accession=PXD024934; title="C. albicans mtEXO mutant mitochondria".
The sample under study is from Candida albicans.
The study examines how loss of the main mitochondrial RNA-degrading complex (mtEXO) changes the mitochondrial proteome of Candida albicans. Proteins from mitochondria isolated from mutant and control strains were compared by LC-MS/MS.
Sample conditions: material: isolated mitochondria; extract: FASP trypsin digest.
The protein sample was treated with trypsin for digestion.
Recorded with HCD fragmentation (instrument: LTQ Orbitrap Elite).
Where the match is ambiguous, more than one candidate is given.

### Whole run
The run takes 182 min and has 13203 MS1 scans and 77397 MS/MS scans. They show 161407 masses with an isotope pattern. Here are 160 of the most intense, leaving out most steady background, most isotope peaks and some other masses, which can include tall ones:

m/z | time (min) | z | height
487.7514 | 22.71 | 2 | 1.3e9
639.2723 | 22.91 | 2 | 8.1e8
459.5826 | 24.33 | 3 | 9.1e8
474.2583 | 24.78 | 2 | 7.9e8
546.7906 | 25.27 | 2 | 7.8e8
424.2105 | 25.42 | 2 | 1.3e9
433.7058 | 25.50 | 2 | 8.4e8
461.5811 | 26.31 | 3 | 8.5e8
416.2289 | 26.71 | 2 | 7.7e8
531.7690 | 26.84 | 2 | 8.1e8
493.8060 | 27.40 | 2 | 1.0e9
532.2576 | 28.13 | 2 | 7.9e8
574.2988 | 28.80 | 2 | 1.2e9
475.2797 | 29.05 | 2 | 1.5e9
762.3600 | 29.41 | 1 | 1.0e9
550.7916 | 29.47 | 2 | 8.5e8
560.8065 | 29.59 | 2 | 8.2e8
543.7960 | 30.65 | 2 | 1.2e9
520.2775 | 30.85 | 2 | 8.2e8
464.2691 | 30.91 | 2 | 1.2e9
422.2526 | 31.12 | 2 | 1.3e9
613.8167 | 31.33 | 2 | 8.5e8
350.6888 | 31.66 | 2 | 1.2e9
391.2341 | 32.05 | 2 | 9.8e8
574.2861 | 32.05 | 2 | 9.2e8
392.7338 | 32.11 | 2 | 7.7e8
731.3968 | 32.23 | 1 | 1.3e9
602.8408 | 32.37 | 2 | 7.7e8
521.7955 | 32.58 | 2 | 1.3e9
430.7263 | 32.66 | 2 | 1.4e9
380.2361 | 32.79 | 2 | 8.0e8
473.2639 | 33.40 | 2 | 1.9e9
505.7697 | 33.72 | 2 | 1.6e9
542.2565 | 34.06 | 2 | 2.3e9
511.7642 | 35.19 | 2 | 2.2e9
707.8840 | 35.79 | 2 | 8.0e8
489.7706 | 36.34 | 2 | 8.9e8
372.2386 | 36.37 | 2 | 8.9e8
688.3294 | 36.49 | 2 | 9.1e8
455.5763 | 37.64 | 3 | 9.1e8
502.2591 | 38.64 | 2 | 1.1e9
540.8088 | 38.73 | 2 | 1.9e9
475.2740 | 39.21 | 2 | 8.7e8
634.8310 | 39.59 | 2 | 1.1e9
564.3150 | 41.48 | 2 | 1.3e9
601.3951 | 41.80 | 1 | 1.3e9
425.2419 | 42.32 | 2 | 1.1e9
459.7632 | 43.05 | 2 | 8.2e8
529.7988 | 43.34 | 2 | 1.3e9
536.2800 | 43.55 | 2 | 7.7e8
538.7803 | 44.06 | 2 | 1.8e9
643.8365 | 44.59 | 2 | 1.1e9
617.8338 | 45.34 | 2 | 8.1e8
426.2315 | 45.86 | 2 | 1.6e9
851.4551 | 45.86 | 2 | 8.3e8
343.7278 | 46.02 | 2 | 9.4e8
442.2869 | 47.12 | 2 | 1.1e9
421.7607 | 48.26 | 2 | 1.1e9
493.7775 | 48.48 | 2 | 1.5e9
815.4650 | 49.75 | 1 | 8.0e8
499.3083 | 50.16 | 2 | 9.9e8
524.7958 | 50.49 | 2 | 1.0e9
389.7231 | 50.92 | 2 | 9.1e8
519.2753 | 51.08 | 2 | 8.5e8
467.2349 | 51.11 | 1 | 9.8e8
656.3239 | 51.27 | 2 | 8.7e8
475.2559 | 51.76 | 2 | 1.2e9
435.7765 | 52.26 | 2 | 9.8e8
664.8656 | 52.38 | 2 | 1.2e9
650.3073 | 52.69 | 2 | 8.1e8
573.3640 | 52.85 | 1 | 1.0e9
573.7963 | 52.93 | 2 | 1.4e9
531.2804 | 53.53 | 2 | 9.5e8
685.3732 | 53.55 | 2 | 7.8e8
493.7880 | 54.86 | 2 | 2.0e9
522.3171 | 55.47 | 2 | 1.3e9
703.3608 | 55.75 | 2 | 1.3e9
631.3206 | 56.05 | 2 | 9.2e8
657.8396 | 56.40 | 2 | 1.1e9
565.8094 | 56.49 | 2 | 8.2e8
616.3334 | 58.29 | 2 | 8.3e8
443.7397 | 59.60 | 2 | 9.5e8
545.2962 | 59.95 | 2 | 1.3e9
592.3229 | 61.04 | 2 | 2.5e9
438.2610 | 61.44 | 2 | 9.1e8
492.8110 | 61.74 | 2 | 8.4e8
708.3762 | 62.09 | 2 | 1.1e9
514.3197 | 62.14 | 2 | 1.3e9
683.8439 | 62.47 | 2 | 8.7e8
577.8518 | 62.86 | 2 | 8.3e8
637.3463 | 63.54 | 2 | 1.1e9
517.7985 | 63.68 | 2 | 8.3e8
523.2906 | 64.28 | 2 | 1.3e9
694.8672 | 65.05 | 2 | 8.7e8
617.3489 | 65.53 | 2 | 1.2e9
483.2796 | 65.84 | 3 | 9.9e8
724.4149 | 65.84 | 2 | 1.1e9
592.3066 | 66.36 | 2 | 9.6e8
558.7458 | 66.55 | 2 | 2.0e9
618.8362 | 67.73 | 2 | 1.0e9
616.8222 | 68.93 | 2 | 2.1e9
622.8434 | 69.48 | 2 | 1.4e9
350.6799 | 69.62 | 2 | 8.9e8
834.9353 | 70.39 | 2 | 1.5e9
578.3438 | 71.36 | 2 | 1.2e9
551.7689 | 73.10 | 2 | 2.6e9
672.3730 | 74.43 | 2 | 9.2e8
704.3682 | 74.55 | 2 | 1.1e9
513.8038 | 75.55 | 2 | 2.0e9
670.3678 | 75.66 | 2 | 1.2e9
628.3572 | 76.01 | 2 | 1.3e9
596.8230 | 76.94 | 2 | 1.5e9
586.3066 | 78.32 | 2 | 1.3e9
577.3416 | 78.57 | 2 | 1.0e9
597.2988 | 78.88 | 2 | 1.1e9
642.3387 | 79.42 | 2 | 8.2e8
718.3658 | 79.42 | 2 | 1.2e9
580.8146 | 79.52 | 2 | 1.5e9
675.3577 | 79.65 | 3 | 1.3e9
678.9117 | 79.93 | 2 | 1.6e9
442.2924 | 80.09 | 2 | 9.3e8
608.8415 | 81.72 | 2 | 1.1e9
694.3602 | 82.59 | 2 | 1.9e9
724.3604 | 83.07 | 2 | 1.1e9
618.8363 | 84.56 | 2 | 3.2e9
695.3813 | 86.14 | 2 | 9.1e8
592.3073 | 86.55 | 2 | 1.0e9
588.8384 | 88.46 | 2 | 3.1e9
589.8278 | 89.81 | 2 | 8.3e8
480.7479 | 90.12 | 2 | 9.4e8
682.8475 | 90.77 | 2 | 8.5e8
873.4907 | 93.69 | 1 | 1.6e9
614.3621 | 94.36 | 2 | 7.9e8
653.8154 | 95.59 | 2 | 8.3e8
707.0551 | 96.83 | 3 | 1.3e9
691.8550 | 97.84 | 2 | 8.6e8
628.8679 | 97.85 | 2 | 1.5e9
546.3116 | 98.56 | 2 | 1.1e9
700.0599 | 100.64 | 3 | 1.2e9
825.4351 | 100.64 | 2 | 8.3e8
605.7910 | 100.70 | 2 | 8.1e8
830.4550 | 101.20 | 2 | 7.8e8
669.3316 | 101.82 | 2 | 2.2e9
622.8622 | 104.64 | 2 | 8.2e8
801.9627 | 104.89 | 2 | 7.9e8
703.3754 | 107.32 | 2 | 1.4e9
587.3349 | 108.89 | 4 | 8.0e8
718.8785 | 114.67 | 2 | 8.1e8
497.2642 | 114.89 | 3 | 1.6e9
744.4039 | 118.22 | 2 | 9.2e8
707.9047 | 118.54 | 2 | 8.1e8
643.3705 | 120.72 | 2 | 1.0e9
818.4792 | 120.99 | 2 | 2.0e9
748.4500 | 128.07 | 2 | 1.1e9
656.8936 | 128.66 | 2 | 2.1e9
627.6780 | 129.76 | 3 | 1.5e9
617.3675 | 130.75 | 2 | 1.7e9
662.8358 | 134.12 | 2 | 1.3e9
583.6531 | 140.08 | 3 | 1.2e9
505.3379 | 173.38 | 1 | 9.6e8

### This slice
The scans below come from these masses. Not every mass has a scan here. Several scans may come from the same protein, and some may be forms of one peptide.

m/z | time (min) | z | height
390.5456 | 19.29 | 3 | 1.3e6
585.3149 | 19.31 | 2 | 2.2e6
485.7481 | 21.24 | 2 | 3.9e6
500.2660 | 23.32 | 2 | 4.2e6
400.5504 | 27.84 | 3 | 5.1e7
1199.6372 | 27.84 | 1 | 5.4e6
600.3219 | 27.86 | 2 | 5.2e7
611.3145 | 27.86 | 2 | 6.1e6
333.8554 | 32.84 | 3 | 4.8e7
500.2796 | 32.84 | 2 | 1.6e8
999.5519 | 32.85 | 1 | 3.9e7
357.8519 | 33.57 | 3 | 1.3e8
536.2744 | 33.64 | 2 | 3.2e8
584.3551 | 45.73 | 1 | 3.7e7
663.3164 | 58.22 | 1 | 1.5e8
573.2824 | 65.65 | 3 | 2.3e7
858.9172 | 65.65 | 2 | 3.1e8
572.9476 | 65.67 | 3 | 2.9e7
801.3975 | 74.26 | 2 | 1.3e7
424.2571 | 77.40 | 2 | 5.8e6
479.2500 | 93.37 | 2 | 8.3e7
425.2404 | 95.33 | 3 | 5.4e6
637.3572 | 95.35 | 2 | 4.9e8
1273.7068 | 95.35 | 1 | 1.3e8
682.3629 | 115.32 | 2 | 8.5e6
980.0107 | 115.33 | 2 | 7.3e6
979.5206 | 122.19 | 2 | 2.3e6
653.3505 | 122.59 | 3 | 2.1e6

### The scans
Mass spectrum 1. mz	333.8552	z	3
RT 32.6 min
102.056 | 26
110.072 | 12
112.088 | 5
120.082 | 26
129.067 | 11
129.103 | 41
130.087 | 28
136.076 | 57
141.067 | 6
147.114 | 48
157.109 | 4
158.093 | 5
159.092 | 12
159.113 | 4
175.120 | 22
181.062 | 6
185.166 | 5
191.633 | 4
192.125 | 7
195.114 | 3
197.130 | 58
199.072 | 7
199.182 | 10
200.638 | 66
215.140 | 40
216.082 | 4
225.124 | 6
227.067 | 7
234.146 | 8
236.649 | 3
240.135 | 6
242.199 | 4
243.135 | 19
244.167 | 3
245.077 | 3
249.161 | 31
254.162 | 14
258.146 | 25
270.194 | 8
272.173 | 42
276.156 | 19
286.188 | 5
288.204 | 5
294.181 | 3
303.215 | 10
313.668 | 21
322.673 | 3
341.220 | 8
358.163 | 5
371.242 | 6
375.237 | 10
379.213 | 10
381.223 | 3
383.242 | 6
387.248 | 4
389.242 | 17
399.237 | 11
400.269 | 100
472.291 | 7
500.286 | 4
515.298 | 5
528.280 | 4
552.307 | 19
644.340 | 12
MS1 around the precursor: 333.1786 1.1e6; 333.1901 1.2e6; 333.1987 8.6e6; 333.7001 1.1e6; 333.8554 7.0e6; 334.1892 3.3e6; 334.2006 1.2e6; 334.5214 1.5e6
Matches:
- ELIEDPRK | high, 99%
Assignments: a1 102.056; R-NH3 immonium 112.088; y1-H2O 129.103; y1-NH3 130.087; y1 147.114; y3-NH3 2+ 192.125; y3 2+ 200.638; a2 215.140; b2-H2O 225.124; internal ED-H2O 227.067; b2 243.135; internal ED 245.077; internal PR 254.162; y2-NH3 286.188; y2 303.215; y5-H2O 2+ 313.668; y5 2+ 322.673; internal IED 358.163; y6 2+ 379.213; y3-NH3 383.242; y3 400.269; y4 515.298; y5 644.340

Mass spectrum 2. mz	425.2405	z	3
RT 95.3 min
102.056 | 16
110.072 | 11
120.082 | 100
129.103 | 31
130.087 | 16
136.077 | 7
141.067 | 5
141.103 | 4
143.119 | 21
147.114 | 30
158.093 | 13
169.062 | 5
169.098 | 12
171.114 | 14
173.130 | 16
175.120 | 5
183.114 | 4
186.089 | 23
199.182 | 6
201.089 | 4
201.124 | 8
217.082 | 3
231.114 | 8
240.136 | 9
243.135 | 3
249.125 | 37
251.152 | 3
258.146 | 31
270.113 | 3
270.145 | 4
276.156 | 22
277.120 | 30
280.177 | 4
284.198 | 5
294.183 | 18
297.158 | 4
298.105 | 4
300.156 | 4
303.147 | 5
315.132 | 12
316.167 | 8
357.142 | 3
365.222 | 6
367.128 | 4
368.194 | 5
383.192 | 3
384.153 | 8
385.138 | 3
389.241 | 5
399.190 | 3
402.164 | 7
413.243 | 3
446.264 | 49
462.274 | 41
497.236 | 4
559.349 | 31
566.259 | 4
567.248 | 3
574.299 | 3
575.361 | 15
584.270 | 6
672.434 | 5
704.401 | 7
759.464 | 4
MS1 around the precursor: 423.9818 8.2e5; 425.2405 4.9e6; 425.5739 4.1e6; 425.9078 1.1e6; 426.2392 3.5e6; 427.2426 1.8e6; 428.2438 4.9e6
Matches:
- NAESLSILGIEK | high, 99%
Assignments: E immonium 102.056; y1-H2O 129.103; y1-NH3 130.087; y1 147.114; a2 158.093; b2-NH3 169.062; b2 186.089; y2-H2O 258.146; y2 276.156; y5 2+ 280.177; internal ILG 284.198; b3-NH3 298.105; internal GIE 300.156; b3 315.132; b4-H2O 384.153; b4-NH3 385.138; y3 389.241; b4 402.164; internal LGIE 413.243; y4 446.264; b5-H2O 497.236; y5 559.349; b6-H2O 584.270; y6 672.434; y7 759.464

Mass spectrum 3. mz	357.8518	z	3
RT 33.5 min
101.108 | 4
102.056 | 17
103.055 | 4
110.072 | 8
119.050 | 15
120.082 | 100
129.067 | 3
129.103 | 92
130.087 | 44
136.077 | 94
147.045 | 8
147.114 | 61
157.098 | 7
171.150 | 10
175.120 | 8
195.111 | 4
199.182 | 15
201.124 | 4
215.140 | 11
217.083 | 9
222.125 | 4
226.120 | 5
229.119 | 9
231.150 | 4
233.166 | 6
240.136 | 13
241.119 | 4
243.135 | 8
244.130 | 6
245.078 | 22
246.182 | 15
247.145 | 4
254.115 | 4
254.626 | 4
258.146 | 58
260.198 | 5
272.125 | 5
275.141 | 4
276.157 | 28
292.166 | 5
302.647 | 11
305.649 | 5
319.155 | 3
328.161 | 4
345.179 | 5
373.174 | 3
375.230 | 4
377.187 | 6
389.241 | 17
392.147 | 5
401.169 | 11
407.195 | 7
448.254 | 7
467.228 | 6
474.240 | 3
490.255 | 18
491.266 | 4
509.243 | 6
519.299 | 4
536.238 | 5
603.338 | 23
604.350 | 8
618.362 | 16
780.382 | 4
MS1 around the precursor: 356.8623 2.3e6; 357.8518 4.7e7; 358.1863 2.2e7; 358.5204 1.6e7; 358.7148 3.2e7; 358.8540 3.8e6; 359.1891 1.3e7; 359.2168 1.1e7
Matches:
- YKDEFIEK | high, 99%
Assignments: K immonium 101.108; E immonium 102.056; F immonium 120.082; y1-H2O 129.103; y1-NH3 130.087; Y immonium 136.077; y1 147.114; internal IE-CO 215.140; internal DE-CO 217.083; internal IE 243.135; internal KD 244.130; internal DE 245.078; y2-H2O 258.146; b2-NH3 275.141; y2 276.157; b2 292.166; internal KDE 373.174; y3 389.241; internal DEF 392.147; b3 407.195; b4 536.238; y6 780.382

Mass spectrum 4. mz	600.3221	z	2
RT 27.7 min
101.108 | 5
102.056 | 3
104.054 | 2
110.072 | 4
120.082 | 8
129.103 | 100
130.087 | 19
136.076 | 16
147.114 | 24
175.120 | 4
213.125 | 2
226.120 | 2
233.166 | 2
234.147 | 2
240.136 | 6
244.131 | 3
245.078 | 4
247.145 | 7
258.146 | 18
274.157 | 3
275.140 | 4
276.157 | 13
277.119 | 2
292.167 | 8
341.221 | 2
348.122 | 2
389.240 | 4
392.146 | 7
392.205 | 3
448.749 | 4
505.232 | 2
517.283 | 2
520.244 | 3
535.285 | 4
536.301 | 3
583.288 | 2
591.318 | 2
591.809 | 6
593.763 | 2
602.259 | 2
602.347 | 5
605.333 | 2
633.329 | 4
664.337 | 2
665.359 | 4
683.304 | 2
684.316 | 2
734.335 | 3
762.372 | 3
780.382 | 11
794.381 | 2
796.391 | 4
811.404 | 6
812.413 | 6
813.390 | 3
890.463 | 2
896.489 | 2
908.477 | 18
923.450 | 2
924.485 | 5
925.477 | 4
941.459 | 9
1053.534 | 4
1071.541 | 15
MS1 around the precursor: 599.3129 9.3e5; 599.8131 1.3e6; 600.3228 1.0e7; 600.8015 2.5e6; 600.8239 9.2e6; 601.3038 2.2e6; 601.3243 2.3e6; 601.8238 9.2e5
Against scan 3, this peptide measures about 128.10 Da heavier. Shared peaks include that scan's y1, y2, y3 and y6. Moved by the same mass: scan 3's b3 to 535.285 (b4 here), b4 to 664.337 (b5 here).
Matches:
- KYKDEFIEK | high, 99%
Assignments: a1 101.108; E immonium 102.056; F immonium 120.082; y1-H2O 129.103; y1-NH3 130.087; Y immonium 136.076; y1 147.114; internal KD 244.131; internal DE 245.078; y2-H2O 258.146; b2-H2O 274.157; b2-NH3 275.140; y2 276.157; internal EF 277.119; b2 292.167; y3 389.240; internal DEF 392.146; internal DEFI 505.232; b4-H2O 517.283; internal KDEF 520.244; b4 535.285; parent-H2O 2+ 591.318; parent-NH3 2+ 591.809; b5 664.337; y5 665.359; y6-H2O 762.372; y6 780.382; b6-NH3 794.381; b6 811.404; b6 iso1 812.413; y7-H2O 890.463; a7 896.489; y7 908.477; b7 924.485; b8 1053.534; y8 1071.541

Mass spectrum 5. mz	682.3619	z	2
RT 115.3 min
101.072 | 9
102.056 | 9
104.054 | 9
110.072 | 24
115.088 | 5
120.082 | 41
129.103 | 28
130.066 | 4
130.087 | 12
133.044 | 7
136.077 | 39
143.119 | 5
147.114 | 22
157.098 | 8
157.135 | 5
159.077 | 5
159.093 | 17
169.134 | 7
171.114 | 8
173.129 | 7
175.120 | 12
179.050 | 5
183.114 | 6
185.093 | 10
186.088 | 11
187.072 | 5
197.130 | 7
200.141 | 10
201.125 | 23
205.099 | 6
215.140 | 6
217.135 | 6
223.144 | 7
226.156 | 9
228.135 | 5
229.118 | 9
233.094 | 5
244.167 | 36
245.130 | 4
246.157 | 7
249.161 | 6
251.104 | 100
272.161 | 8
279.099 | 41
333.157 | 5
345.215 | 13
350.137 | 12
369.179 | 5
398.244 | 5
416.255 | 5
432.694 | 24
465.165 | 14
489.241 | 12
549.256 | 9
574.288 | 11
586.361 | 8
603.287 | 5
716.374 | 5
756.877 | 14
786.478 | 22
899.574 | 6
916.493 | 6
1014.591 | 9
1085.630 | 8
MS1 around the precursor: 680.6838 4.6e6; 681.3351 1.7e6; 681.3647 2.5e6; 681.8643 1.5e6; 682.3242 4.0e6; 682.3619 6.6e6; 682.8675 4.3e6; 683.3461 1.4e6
Matches:
- DYADISIAVATPK | high, 99%
Assignments: y1-H2O 129.103; y1-NH3 130.087; Y immonium 136.077; internal AV-CO 143.119; y1 147.114; internal AD-CO 159.077; internal AV 171.114; internal IS-CO 173.129; internal IS-H2O 183.114; internal AD 187.072; internal IS 201.125; y2-H2O 226.156; internal DI 229.118; y2 244.167; a2 251.104; internal SIA 272.161; b2 279.099; y3 345.215; b3 350.137; y4-H2O 398.244; y4 416.255; b4 465.165; y6 586.361; y8 786.478; y10 1014.591; y11 1085.630

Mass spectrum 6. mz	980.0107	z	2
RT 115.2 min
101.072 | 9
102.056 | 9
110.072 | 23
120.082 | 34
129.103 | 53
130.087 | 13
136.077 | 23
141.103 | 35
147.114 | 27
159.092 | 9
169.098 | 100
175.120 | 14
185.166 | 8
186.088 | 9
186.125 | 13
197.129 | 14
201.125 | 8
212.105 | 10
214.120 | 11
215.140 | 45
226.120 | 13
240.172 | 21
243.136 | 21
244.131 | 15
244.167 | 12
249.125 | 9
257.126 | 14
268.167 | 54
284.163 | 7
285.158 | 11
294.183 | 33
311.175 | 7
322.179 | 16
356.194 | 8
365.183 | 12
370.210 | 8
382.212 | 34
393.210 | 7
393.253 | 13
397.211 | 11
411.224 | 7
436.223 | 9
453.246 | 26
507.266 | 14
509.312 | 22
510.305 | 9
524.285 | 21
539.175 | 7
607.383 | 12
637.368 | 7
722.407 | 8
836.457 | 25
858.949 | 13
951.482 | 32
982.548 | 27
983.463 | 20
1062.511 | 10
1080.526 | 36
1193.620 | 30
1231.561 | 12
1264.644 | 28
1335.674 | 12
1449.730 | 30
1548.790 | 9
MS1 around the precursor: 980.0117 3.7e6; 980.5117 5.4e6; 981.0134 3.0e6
Matches:
- EIPAVNAAIEN[Deamidated]NDTLVFK | fairly high, 95%
Assignments: a1 102.056; F immonium 120.082; y1-H2O 129.103; y1-NH3 130.087; y1 147.114; a2 215.140; b2 243.136; internal NAA 257.126; internal PAV 268.167; internal AVN 285.158; y2 294.183; b3-H2O 322.179; internal AVNA 356.194; internal NAAI 370.210; internal PAVN 382.212; b4-H2O 393.210; y3 393.253; b4 411.224; internal PAVNA 453.246; internal PAVNAA 524.285; y5 607.383; y6 722.407; y7 836.457; y16 2+ 858.949; y8 951.482; y9-H2O 1062.511; y9 1080.526; y10 1193.620; y11 1264.644; y12 1335.674; y13 1449.730; y14 1548.790

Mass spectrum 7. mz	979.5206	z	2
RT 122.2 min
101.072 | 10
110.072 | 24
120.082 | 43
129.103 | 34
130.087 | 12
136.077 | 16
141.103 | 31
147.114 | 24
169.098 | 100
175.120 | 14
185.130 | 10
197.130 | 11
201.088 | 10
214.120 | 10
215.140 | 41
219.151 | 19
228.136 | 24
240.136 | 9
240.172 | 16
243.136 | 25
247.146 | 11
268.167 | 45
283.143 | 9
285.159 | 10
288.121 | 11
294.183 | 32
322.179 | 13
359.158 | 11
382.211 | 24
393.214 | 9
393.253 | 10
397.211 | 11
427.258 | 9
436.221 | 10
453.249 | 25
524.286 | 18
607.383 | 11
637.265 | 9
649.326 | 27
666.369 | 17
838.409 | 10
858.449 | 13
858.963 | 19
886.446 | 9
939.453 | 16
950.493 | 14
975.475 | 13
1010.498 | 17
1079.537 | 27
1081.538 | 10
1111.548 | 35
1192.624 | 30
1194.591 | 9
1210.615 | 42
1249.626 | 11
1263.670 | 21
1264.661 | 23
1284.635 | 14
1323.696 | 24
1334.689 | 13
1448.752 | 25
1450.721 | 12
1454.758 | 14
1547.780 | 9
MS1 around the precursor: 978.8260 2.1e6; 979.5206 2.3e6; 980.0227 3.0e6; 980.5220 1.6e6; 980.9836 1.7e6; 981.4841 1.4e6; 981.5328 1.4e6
Against scan 6, this peptide measures about 0.98 Da lighter. The peaks in common include scan 6's b2, y1, y2, y3 and y5. Moved by the same mass: scan 6's y8 to 950.493, y9 to 1079.537, y10 to 1192.624, y11 to 1263.670, y12 to 1334.689.
Matches:
- EIPAVNAAIENNDTLVFK | high, 99%
Assignments: F immonium 120.082; y1-H2O 129.103; y1-NH3 130.087; y1 147.114; a2 215.140; b2 243.136; internal PAV 268.167; internal AVN 285.159; y2 294.183; b3-H2O 322.179; internal PAVN 382.211; b4-H2O 393.214; y3 393.253; internal PAVNA 453.249; internal PAVNAA 524.286; y5 607.383; y16 2+ 858.449; y8 950.493; y9 1079.537; y10 1192.624; y11 1263.670; y12 1334.689; y13 1448.752; y14 1547.780

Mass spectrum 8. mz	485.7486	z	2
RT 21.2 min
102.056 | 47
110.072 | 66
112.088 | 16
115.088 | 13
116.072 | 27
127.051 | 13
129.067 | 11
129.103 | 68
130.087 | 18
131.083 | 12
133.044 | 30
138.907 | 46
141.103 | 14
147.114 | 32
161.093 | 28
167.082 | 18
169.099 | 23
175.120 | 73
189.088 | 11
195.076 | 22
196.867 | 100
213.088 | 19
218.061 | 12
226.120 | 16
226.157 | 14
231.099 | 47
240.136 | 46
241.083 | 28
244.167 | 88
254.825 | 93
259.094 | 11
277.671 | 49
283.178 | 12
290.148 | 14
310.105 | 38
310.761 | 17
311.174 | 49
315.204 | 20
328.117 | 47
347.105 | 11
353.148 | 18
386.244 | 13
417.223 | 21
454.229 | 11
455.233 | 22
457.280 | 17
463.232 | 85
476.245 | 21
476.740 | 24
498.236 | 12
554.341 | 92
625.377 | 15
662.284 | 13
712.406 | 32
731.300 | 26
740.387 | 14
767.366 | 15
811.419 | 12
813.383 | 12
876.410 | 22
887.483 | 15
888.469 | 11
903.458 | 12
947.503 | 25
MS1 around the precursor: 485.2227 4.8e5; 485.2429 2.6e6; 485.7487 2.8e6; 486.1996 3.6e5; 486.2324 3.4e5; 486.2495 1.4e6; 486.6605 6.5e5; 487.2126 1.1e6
Matches:
- EESAPAAAPK | high, 99%
Assignments: a1 102.056; y1-H2O 129.103; y1-NH3 130.087; y1 147.114; y2-H2O 226.157; a2 231.099; internal APA 240.136; b2-H2O 241.083; y2 244.167; b2 259.094; y6 2+ 277.671; internal APAA 311.174; y3 315.204; b3-H2O 328.117; y4 386.244; y5 457.280; parent-H2O 2+ 476.740; y7 625.377; y8 712.406

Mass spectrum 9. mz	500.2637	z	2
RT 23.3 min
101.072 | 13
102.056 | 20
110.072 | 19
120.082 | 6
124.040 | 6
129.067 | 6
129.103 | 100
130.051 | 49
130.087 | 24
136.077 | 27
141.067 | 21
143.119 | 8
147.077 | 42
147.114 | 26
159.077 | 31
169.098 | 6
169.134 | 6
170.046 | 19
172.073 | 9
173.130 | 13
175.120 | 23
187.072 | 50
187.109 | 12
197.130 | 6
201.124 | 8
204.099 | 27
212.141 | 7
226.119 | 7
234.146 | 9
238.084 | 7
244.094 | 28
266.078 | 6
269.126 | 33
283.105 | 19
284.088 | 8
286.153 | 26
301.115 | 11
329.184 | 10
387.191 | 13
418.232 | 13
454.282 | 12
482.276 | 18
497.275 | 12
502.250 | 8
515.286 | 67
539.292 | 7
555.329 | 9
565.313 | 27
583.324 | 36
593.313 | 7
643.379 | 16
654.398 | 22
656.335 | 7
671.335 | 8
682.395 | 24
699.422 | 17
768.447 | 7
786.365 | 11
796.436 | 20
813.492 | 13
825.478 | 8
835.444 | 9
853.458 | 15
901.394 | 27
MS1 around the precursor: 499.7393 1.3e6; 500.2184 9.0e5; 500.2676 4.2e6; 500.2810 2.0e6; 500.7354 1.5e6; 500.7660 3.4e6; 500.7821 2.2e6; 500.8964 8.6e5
Matches:
- ERPVTVNGQ | fairly high, 90%
Assignments: Q immonium 101.072; a1 102.056; y1-H2O 129.067; y1-NH3 130.051; y1 147.077; y2-NH3 187.072; y2 204.099; b2-NH3 269.126; b2 286.153; y3-NH3 301.115; b8-H2O 2+ 418.232; a4 454.282; b4 482.276; a5 555.329; b5-H2O 565.313; b5 583.324; a6 654.398; b6 682.395; b7 796.436; b8-H2O 835.444; b8 853.458

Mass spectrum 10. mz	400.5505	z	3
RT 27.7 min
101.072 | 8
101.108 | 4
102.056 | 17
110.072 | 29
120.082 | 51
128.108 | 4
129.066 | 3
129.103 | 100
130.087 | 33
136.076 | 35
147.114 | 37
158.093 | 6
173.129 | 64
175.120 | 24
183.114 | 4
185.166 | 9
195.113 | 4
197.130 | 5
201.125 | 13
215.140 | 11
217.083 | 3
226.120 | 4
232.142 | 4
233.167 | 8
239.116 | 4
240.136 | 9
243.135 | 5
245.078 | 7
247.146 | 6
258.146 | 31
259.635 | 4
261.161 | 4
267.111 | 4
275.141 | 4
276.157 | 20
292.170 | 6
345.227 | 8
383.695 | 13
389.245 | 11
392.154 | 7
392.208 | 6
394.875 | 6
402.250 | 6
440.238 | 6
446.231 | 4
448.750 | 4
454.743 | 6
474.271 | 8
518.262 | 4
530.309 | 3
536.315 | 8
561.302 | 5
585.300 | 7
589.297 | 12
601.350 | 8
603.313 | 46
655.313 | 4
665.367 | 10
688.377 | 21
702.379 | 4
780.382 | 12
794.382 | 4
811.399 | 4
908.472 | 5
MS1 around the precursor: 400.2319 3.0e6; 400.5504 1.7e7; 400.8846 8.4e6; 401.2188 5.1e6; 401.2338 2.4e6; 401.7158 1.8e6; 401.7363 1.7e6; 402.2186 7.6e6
Same neutral mass as scan 4, at another charge and at about the same time. Recurring here: that scan's b2, b6, y1, y2, y3, y5, y6 and y7.
Matches:
- KYKDEFIEK | high, 99%
Assignments: a1 101.108; E immonium 102.056; F immonium 120.082; y1-H2O 129.103; y1-NH3 130.087; Y immonium 136.076; y1 147.114; y2-H2O 258.146; b4-NH3 2+ 259.635; b2-NH3 275.141; y2 276.157; b2 292.170; y3 389.245; parent-NH3 3+ 394.875; b3-H2O 402.250; y7-NH3 2+ 446.231; y7 2+ 454.743; b4-NH3 518.262; y4 536.315; y5 665.367; y6 780.382; b6-NH3 794.382; b6 811.399; y7 908.472

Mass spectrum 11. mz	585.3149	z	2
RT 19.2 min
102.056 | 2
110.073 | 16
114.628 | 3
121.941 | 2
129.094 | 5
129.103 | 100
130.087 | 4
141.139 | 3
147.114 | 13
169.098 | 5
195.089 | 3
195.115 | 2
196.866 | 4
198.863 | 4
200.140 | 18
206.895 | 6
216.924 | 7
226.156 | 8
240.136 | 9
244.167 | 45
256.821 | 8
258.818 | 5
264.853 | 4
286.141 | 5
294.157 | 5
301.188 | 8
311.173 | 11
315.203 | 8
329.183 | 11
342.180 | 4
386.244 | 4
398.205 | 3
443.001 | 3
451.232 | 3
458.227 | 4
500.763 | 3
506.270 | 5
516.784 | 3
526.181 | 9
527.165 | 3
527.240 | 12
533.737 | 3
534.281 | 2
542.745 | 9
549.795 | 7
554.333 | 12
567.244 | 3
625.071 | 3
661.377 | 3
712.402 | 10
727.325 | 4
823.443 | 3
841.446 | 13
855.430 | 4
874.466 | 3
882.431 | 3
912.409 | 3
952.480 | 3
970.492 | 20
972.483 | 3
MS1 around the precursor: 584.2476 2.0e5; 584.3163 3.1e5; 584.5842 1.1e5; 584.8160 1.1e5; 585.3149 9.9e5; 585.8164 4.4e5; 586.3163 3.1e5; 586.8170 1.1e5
Compared with scan 8, this peptide measures about 199.13 Da heavier. Recurring here: that scan's y1, y2, y3, y4 and y8. Moved by the same mass: scan 8's b2 to 458.227 (b4 here).
Matches:
- AKEESAPAAAPK | high, 99%
Assignments: E immonium 102.056; y1-H2O 129.103; y1-NH3 130.087; y1 147.114; internal AP 169.098; b2 200.140; y2-H2O 226.156; internal APA 240.136; y2 244.167; a3 301.188; b3-H2O 311.173; y3 315.203; b3 329.183; y4 386.244; b4 458.227; y11 2+ 549.795; y6 554.333; y8 712.402; y9-H2O 823.443; y9 841.446; b9 855.430; y10-H2O 952.480; y10 970.492

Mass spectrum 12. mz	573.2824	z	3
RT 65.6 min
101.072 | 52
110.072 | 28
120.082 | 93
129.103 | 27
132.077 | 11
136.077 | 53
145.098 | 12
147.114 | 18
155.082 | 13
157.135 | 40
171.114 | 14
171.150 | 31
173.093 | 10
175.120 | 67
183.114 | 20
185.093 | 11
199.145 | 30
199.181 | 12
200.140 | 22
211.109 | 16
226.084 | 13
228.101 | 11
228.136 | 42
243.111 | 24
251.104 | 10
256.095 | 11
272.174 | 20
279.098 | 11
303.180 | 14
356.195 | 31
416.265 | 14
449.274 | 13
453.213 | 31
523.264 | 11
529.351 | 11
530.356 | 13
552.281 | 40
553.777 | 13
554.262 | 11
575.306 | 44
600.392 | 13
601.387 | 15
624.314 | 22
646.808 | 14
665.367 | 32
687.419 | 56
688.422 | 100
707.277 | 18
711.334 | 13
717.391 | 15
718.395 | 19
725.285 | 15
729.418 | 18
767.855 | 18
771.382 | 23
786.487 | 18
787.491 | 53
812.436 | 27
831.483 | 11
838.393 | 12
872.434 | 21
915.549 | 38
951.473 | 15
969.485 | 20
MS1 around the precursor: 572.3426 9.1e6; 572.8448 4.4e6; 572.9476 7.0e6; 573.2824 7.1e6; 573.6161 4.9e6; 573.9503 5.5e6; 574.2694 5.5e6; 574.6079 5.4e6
Matches:
- ATQSTTSAPTFTNFSR isolated at M+1 | fairly high, 90%
Assignments: Q immonium 101.072; F immonium 120.082; a2 145.098; b2-H2O 155.082; b2 173.093; y1 175.120; y4 523.264; y5 624.314; y6 771.382; y7 872.434; y8-H2O 951.473; y8 969.485

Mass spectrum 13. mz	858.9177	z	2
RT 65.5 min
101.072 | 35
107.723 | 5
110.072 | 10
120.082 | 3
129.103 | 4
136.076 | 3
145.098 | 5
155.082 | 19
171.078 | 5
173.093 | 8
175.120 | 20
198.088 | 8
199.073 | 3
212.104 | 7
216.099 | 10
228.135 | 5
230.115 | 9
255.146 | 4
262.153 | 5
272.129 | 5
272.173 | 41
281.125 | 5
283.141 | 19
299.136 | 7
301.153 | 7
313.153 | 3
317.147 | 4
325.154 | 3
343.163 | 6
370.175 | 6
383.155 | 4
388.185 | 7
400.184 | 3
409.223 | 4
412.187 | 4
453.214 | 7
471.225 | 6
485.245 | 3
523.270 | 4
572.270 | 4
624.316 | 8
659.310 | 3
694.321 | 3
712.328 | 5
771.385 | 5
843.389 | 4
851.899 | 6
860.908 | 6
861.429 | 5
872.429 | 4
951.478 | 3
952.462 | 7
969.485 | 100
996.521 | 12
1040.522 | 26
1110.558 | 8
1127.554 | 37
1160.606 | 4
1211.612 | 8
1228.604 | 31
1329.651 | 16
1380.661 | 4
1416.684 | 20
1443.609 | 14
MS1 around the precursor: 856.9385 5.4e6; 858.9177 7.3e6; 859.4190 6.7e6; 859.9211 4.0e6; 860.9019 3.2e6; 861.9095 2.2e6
Matches:
- ATQSTTSAPTFTNFSR | high, 99%
Assignments: Q immonium 101.072; F immonium 120.082; a2 145.098; b2-H2O 155.082; b2 173.093; y1 175.120; internal QS-H2O 198.088; internal TQ-H2O 212.104; internal QS 216.099; internal TQ 230.115; y2 262.153; b3-H2O 283.141; internal TQS-H2O 299.136; b3 301.153; internal TQS 317.147; b4-H2O 370.175; b4 388.185; y3 409.223; b5-H2O 471.225; y8 2+ 485.245; y4 523.270; b6-H2O 572.270; y5 624.316; b7-H2O 659.310; y6 771.385; y7 872.429; y8-H2O 951.478; y8-NH3 952.462; y8 969.485; y9 1040.522; y10 1127.554; y11 1228.604; y12 1329.651; y13 1416.684

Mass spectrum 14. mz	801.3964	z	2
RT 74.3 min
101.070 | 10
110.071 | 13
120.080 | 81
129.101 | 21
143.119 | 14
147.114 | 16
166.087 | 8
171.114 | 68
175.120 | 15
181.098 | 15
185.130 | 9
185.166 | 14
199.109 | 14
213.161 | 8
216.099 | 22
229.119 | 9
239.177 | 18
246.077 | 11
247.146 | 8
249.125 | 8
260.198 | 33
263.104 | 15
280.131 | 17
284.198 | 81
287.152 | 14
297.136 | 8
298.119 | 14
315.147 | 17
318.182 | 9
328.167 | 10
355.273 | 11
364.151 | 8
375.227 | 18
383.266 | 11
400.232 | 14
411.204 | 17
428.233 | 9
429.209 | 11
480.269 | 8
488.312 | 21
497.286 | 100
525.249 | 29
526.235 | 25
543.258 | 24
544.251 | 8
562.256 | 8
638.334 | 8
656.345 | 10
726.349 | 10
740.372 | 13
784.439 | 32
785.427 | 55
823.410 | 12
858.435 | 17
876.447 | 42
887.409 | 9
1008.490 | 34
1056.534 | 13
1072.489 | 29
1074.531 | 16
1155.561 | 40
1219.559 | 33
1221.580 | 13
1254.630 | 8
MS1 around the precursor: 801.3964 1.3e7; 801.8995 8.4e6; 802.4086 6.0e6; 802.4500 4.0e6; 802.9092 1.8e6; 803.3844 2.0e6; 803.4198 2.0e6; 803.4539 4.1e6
Matches:
- KATQSTTSAPTFTNF | fairly high, 90%
Assignments: Q immonium 101.070; F immonium 120.080; y1 166.087; y2-NH3 263.104; y2 280.131; y3-NH3 364.151; y6 726.349; b9-H2O 858.435; b9 876.447; b11-H2O 1056.534

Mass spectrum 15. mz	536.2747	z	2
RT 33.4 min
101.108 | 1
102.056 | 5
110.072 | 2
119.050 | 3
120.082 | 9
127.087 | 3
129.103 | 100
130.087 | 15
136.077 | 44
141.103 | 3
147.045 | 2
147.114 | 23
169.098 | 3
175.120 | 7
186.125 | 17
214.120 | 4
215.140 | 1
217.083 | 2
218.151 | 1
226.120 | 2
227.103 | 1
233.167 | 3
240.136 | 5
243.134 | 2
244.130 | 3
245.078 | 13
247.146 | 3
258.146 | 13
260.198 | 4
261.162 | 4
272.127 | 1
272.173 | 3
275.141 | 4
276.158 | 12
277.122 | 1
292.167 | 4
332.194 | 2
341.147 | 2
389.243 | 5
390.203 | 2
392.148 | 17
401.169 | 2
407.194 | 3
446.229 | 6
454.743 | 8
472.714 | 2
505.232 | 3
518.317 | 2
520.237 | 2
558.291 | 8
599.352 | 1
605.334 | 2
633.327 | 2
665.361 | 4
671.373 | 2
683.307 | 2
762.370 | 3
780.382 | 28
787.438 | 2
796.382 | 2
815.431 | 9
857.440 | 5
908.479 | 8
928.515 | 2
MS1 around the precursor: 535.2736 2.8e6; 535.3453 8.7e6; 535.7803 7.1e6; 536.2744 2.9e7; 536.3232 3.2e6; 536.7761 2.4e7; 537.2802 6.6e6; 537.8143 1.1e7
The same neutral mass as scan 3, at another charge and at about the same time. The peaks in common include scan 3's b2, b3, y1, y2, y3 and y6.
Matches:
- YKDEFIEK | high, 99%
Assignments: K immonium 101.108; E immonium 102.056; F immonium 120.082; y1-H2O 129.103; y1-NH3 130.087; Y immonium 136.077; y1 147.114; internal IE-CO 215.140; internal DE-CO 217.083; internal FI-CO 233.167; internal IE 243.134; internal KD 244.130; internal DE 245.078; y2-H2O 258.146; internal FI 261.162; b2-NH3 275.141; y2 276.158; internal EF 277.122; b2 292.167; y3 389.243; internal EFI 390.203; internal DEF 392.148; b3 407.194; y7-NH3 2+ 446.229; y7 2+ 454.743; internal DEFI 505.232; y5 665.361; b5 683.307; y6-H2O 762.370; y6 780.382; y7 908.479

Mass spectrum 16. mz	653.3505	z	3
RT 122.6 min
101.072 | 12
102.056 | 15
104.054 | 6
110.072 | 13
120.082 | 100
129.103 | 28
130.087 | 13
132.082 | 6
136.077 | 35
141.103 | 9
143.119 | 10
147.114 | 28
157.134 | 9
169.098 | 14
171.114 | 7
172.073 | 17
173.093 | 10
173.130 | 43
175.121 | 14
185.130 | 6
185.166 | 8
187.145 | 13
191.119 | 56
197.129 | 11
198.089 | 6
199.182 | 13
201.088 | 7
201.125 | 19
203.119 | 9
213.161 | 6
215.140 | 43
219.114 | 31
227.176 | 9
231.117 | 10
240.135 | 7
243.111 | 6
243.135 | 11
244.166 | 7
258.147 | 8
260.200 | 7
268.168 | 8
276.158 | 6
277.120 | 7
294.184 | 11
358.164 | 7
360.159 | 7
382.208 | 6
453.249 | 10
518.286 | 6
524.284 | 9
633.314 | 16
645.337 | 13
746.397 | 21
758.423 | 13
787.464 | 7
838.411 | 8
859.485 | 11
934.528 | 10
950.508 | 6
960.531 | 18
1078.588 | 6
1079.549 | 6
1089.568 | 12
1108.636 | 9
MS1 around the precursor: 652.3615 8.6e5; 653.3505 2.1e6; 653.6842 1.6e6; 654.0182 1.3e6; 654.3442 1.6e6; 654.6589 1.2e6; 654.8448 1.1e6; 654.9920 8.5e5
The same neutral mass as scan 7, in a different charge state and at about the same time. The peaks in common include scan 7's b2, y1, y2, y8 and y9.
Matches:
- EIPAVNAAIENNDTLVFK | fairly high, 90%
Assignments: a1 102.056; F immonium 120.082; y1-H2O 129.103; y1-NH3 130.087; y1 147.114; y3 2+ 197.129; a2 215.140; b2 243.135; internal PAV 268.168; y2 294.184; internal PAVN 382.208; internal PAVNA 453.249; internal PAVNAA 524.284; y8 950.508; y9 1079.549
Probably co-isolated: AFETLIDEIEK [z=2] - b2 219.114; y2 276.158; y4 518.286; y5 633.314; y6 746.397; y7 859.485; y8 960.531; y9 1089.568

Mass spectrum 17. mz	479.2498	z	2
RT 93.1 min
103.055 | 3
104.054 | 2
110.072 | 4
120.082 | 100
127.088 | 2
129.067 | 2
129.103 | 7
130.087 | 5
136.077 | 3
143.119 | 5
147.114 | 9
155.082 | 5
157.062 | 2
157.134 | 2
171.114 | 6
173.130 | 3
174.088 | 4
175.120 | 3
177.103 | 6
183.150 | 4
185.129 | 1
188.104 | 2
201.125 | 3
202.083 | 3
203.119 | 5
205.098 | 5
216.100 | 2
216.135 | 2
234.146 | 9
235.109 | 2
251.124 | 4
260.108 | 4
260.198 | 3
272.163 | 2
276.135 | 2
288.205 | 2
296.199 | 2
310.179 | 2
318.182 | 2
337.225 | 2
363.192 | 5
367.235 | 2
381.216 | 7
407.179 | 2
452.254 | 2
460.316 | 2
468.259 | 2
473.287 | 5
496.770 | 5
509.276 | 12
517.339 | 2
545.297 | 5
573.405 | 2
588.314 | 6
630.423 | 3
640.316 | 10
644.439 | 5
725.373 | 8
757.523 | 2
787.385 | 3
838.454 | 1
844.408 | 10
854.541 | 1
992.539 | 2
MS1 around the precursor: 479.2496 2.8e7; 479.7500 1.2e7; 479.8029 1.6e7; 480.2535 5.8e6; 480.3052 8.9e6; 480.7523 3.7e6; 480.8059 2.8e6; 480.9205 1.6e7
Matches:
- LGFMGAFSK | high, 99%
Assignments: M immonium 104.054; F immonium 120.082; internal GA 129.067; y1-H2O 129.103; y1-NH3 130.087; a2 143.119; y1 147.114; b2 171.114; internal GF-CO 177.103; internal GF 205.098; y2-H2O 216.135; y2 234.146; internal FS 235.109; internal MGA 260.108; internal GAF 276.135; b3 318.182; y3 381.216; internal FMGA 407.179; y4 452.254; y5 509.276; y6 640.316; y7 787.385; y8 844.408

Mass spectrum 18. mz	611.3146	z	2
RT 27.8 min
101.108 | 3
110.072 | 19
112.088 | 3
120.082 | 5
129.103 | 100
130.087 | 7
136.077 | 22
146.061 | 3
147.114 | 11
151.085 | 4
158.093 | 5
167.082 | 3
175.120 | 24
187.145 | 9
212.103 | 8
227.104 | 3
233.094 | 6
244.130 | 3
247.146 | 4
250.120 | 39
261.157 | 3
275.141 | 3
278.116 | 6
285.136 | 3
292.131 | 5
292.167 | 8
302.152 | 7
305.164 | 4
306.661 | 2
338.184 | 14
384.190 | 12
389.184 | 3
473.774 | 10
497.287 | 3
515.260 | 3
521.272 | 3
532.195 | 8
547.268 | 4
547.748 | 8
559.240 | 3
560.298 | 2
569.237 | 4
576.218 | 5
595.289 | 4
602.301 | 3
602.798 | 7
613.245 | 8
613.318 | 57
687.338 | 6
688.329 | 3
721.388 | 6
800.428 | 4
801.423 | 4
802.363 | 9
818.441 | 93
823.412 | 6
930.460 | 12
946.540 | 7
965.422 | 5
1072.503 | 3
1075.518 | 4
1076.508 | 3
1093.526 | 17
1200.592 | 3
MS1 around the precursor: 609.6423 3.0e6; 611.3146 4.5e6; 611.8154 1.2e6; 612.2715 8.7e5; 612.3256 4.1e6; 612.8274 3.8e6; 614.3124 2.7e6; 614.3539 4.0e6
Against scan 10, this peptide measures about 21.98 Da heavier. Shared peaks include scan 10's b2 and y1. Shifted by that mass: that scan's y5 to 687.338, y6 to 802.363, y7 to 930.460.
Matches:
- KYKDEFIEK, carrying a sodium ion in place of a proton (+21.982 Da) at an undetermined site | fairly high, 90%
Assignments: a1 101.108; F immonium 120.082; y1-H2O 129.103; y1-NH3 130.087; Y immonium 136.077; y1 147.114; b2-NH3 275.141; b2 292.167; y8 2+ 547.268; parent-NH3 2+ 602.798; y5 687.338; y6 802.363; y7 930.460; b8 1075.518; y8-NH3 1076.508; y8 1093.526

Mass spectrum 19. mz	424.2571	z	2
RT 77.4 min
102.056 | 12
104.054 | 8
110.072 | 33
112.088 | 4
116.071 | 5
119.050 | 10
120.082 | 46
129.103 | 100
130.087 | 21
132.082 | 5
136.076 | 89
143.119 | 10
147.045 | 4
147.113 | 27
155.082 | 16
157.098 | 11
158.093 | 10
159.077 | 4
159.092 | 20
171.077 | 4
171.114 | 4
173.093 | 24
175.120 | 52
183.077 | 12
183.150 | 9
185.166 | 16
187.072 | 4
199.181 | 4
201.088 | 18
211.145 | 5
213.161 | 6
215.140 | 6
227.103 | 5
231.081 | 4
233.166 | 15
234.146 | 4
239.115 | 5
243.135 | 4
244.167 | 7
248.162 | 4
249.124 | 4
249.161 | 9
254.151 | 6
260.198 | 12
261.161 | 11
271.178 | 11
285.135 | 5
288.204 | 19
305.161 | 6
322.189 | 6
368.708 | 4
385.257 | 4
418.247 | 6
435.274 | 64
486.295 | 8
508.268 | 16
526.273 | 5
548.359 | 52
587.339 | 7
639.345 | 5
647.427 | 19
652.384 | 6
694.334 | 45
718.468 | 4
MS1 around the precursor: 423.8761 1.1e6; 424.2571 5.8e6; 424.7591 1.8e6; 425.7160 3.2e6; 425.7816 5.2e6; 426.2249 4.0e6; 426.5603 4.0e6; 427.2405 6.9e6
Matches:
- EAVIFLR | high, 99%
Assignments: a1 102.056; R-NH3 immonium 112.088; F immonium 120.082; y1-NH3 158.093; a2 173.093; y1 175.120; b2-H2O 183.077; b2 201.088; y2-NH3 271.178; y2 288.204; y3-NH3 418.247; y3 435.274; y4 548.359; y5 647.427; y6 718.468

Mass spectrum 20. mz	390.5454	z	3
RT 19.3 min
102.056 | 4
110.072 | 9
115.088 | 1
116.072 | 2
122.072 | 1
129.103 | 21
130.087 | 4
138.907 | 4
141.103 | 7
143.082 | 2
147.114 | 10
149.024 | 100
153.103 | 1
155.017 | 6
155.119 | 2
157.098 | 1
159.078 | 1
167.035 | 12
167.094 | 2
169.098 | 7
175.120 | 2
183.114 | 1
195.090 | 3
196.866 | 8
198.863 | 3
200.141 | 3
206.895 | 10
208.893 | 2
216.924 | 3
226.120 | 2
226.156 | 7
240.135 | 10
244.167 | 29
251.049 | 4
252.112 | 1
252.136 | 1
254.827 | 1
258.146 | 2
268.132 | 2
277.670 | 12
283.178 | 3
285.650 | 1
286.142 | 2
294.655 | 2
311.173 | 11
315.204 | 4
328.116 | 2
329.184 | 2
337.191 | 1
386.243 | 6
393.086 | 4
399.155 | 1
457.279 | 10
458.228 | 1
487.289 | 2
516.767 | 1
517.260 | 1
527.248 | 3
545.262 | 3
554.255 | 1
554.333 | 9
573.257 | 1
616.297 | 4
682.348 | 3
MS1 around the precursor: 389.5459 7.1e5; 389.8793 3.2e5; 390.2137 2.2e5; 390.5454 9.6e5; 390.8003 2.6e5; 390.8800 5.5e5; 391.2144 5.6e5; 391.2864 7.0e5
Same neutral mass as scan 11, at another charge and at about the same time. Recurring here: scan 11's b2, b3, b4, y1, y2, y3, y4 and y6.
Matches:
- AKEESAPAAAPK | high, 99%
Assignments: E immonium 102.056; y1-H2O 129.103; y1-NH3 130.087; y1 147.114; b2-NH3 183.114; b2 200.141; y2-H2O 226.156; internal APA 240.135; y2 244.167; y6 2+ 277.670; b3-H2O 311.173; y3 315.204; b3 329.184; y4 386.243; y5 457.279; b4 458.228; b5-H2O 527.248; b5 545.262; y6 554.333; b6 616.297

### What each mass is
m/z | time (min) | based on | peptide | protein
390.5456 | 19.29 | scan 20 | AKEESAPAAAPK | KGD2
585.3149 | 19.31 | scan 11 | AKEESAPAAAPK | KGD2
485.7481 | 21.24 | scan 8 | EESAPAAAPK | KGD2
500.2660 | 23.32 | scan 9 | ERPVTVNGQ | KGD2
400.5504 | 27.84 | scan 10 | KYKDEFIEK | KGD2
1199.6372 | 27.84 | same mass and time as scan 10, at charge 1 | KYKDEFIEK | KGD2
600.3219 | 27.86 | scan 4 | KYKDEFIEK | KGD2
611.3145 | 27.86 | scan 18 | KYKDEFIEK and a sodium ion in place of a proton (+21.982 Da), position not fixed by the fragments | KGD2
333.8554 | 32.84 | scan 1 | ELIEDPRK | KGD2
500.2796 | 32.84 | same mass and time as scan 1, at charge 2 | ELIEDPRK | KGD2
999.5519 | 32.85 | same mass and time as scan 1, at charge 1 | ELIEDPRK | KGD2
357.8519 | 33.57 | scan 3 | YKDEFIEK | KGD2
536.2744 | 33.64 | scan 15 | YKDEFIEK | KGD2
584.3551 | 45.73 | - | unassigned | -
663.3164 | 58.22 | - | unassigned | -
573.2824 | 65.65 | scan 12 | ATQSTTSAPTFTNFSR isolated at M+1 | KGD2
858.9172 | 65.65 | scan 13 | ATQSTTSAPTFTNFSR | KGD2
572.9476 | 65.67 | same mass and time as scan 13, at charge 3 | ATQSTTSAPTFTNFSR | KGD2
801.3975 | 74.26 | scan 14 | KATQSTTSAPTFTNF | KGD2
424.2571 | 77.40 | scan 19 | EAVIFLR | KGD2
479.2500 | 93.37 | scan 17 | LGFMGAFSK | KGD2
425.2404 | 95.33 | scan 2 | NAESLSILGIEK | KGD2
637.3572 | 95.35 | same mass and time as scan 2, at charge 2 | NAESLSILGIEK | KGD2
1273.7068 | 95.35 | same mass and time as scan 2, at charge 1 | NAESLSILGIEK | KGD2
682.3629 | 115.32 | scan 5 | DYADISIAVATPK | KGD2
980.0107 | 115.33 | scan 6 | EIPAVNAAIEN[Deamidated]NDTLVFK | KGD2
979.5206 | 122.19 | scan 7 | EIPAVNAAIENNDTLVFK | KGD2
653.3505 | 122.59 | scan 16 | EIPAVNAAIENNDTLVFK | KGD2

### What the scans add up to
- Scans 1, 2, 3, 4, 5, 6, 7, 8, 9, 10, 11, 12, 13, 14, 15, 16, 17, 18, 19 and 20: 13 peptides of dihydrolipoyllysine-residue succinyltransferase (KGD2, A0A1D8PTH3). These scans cover residues 158-169, 193-209, 254-262, 267-275, 283-313, 322-333, 389-397, 419-425 and 429-436 of its 441 residues.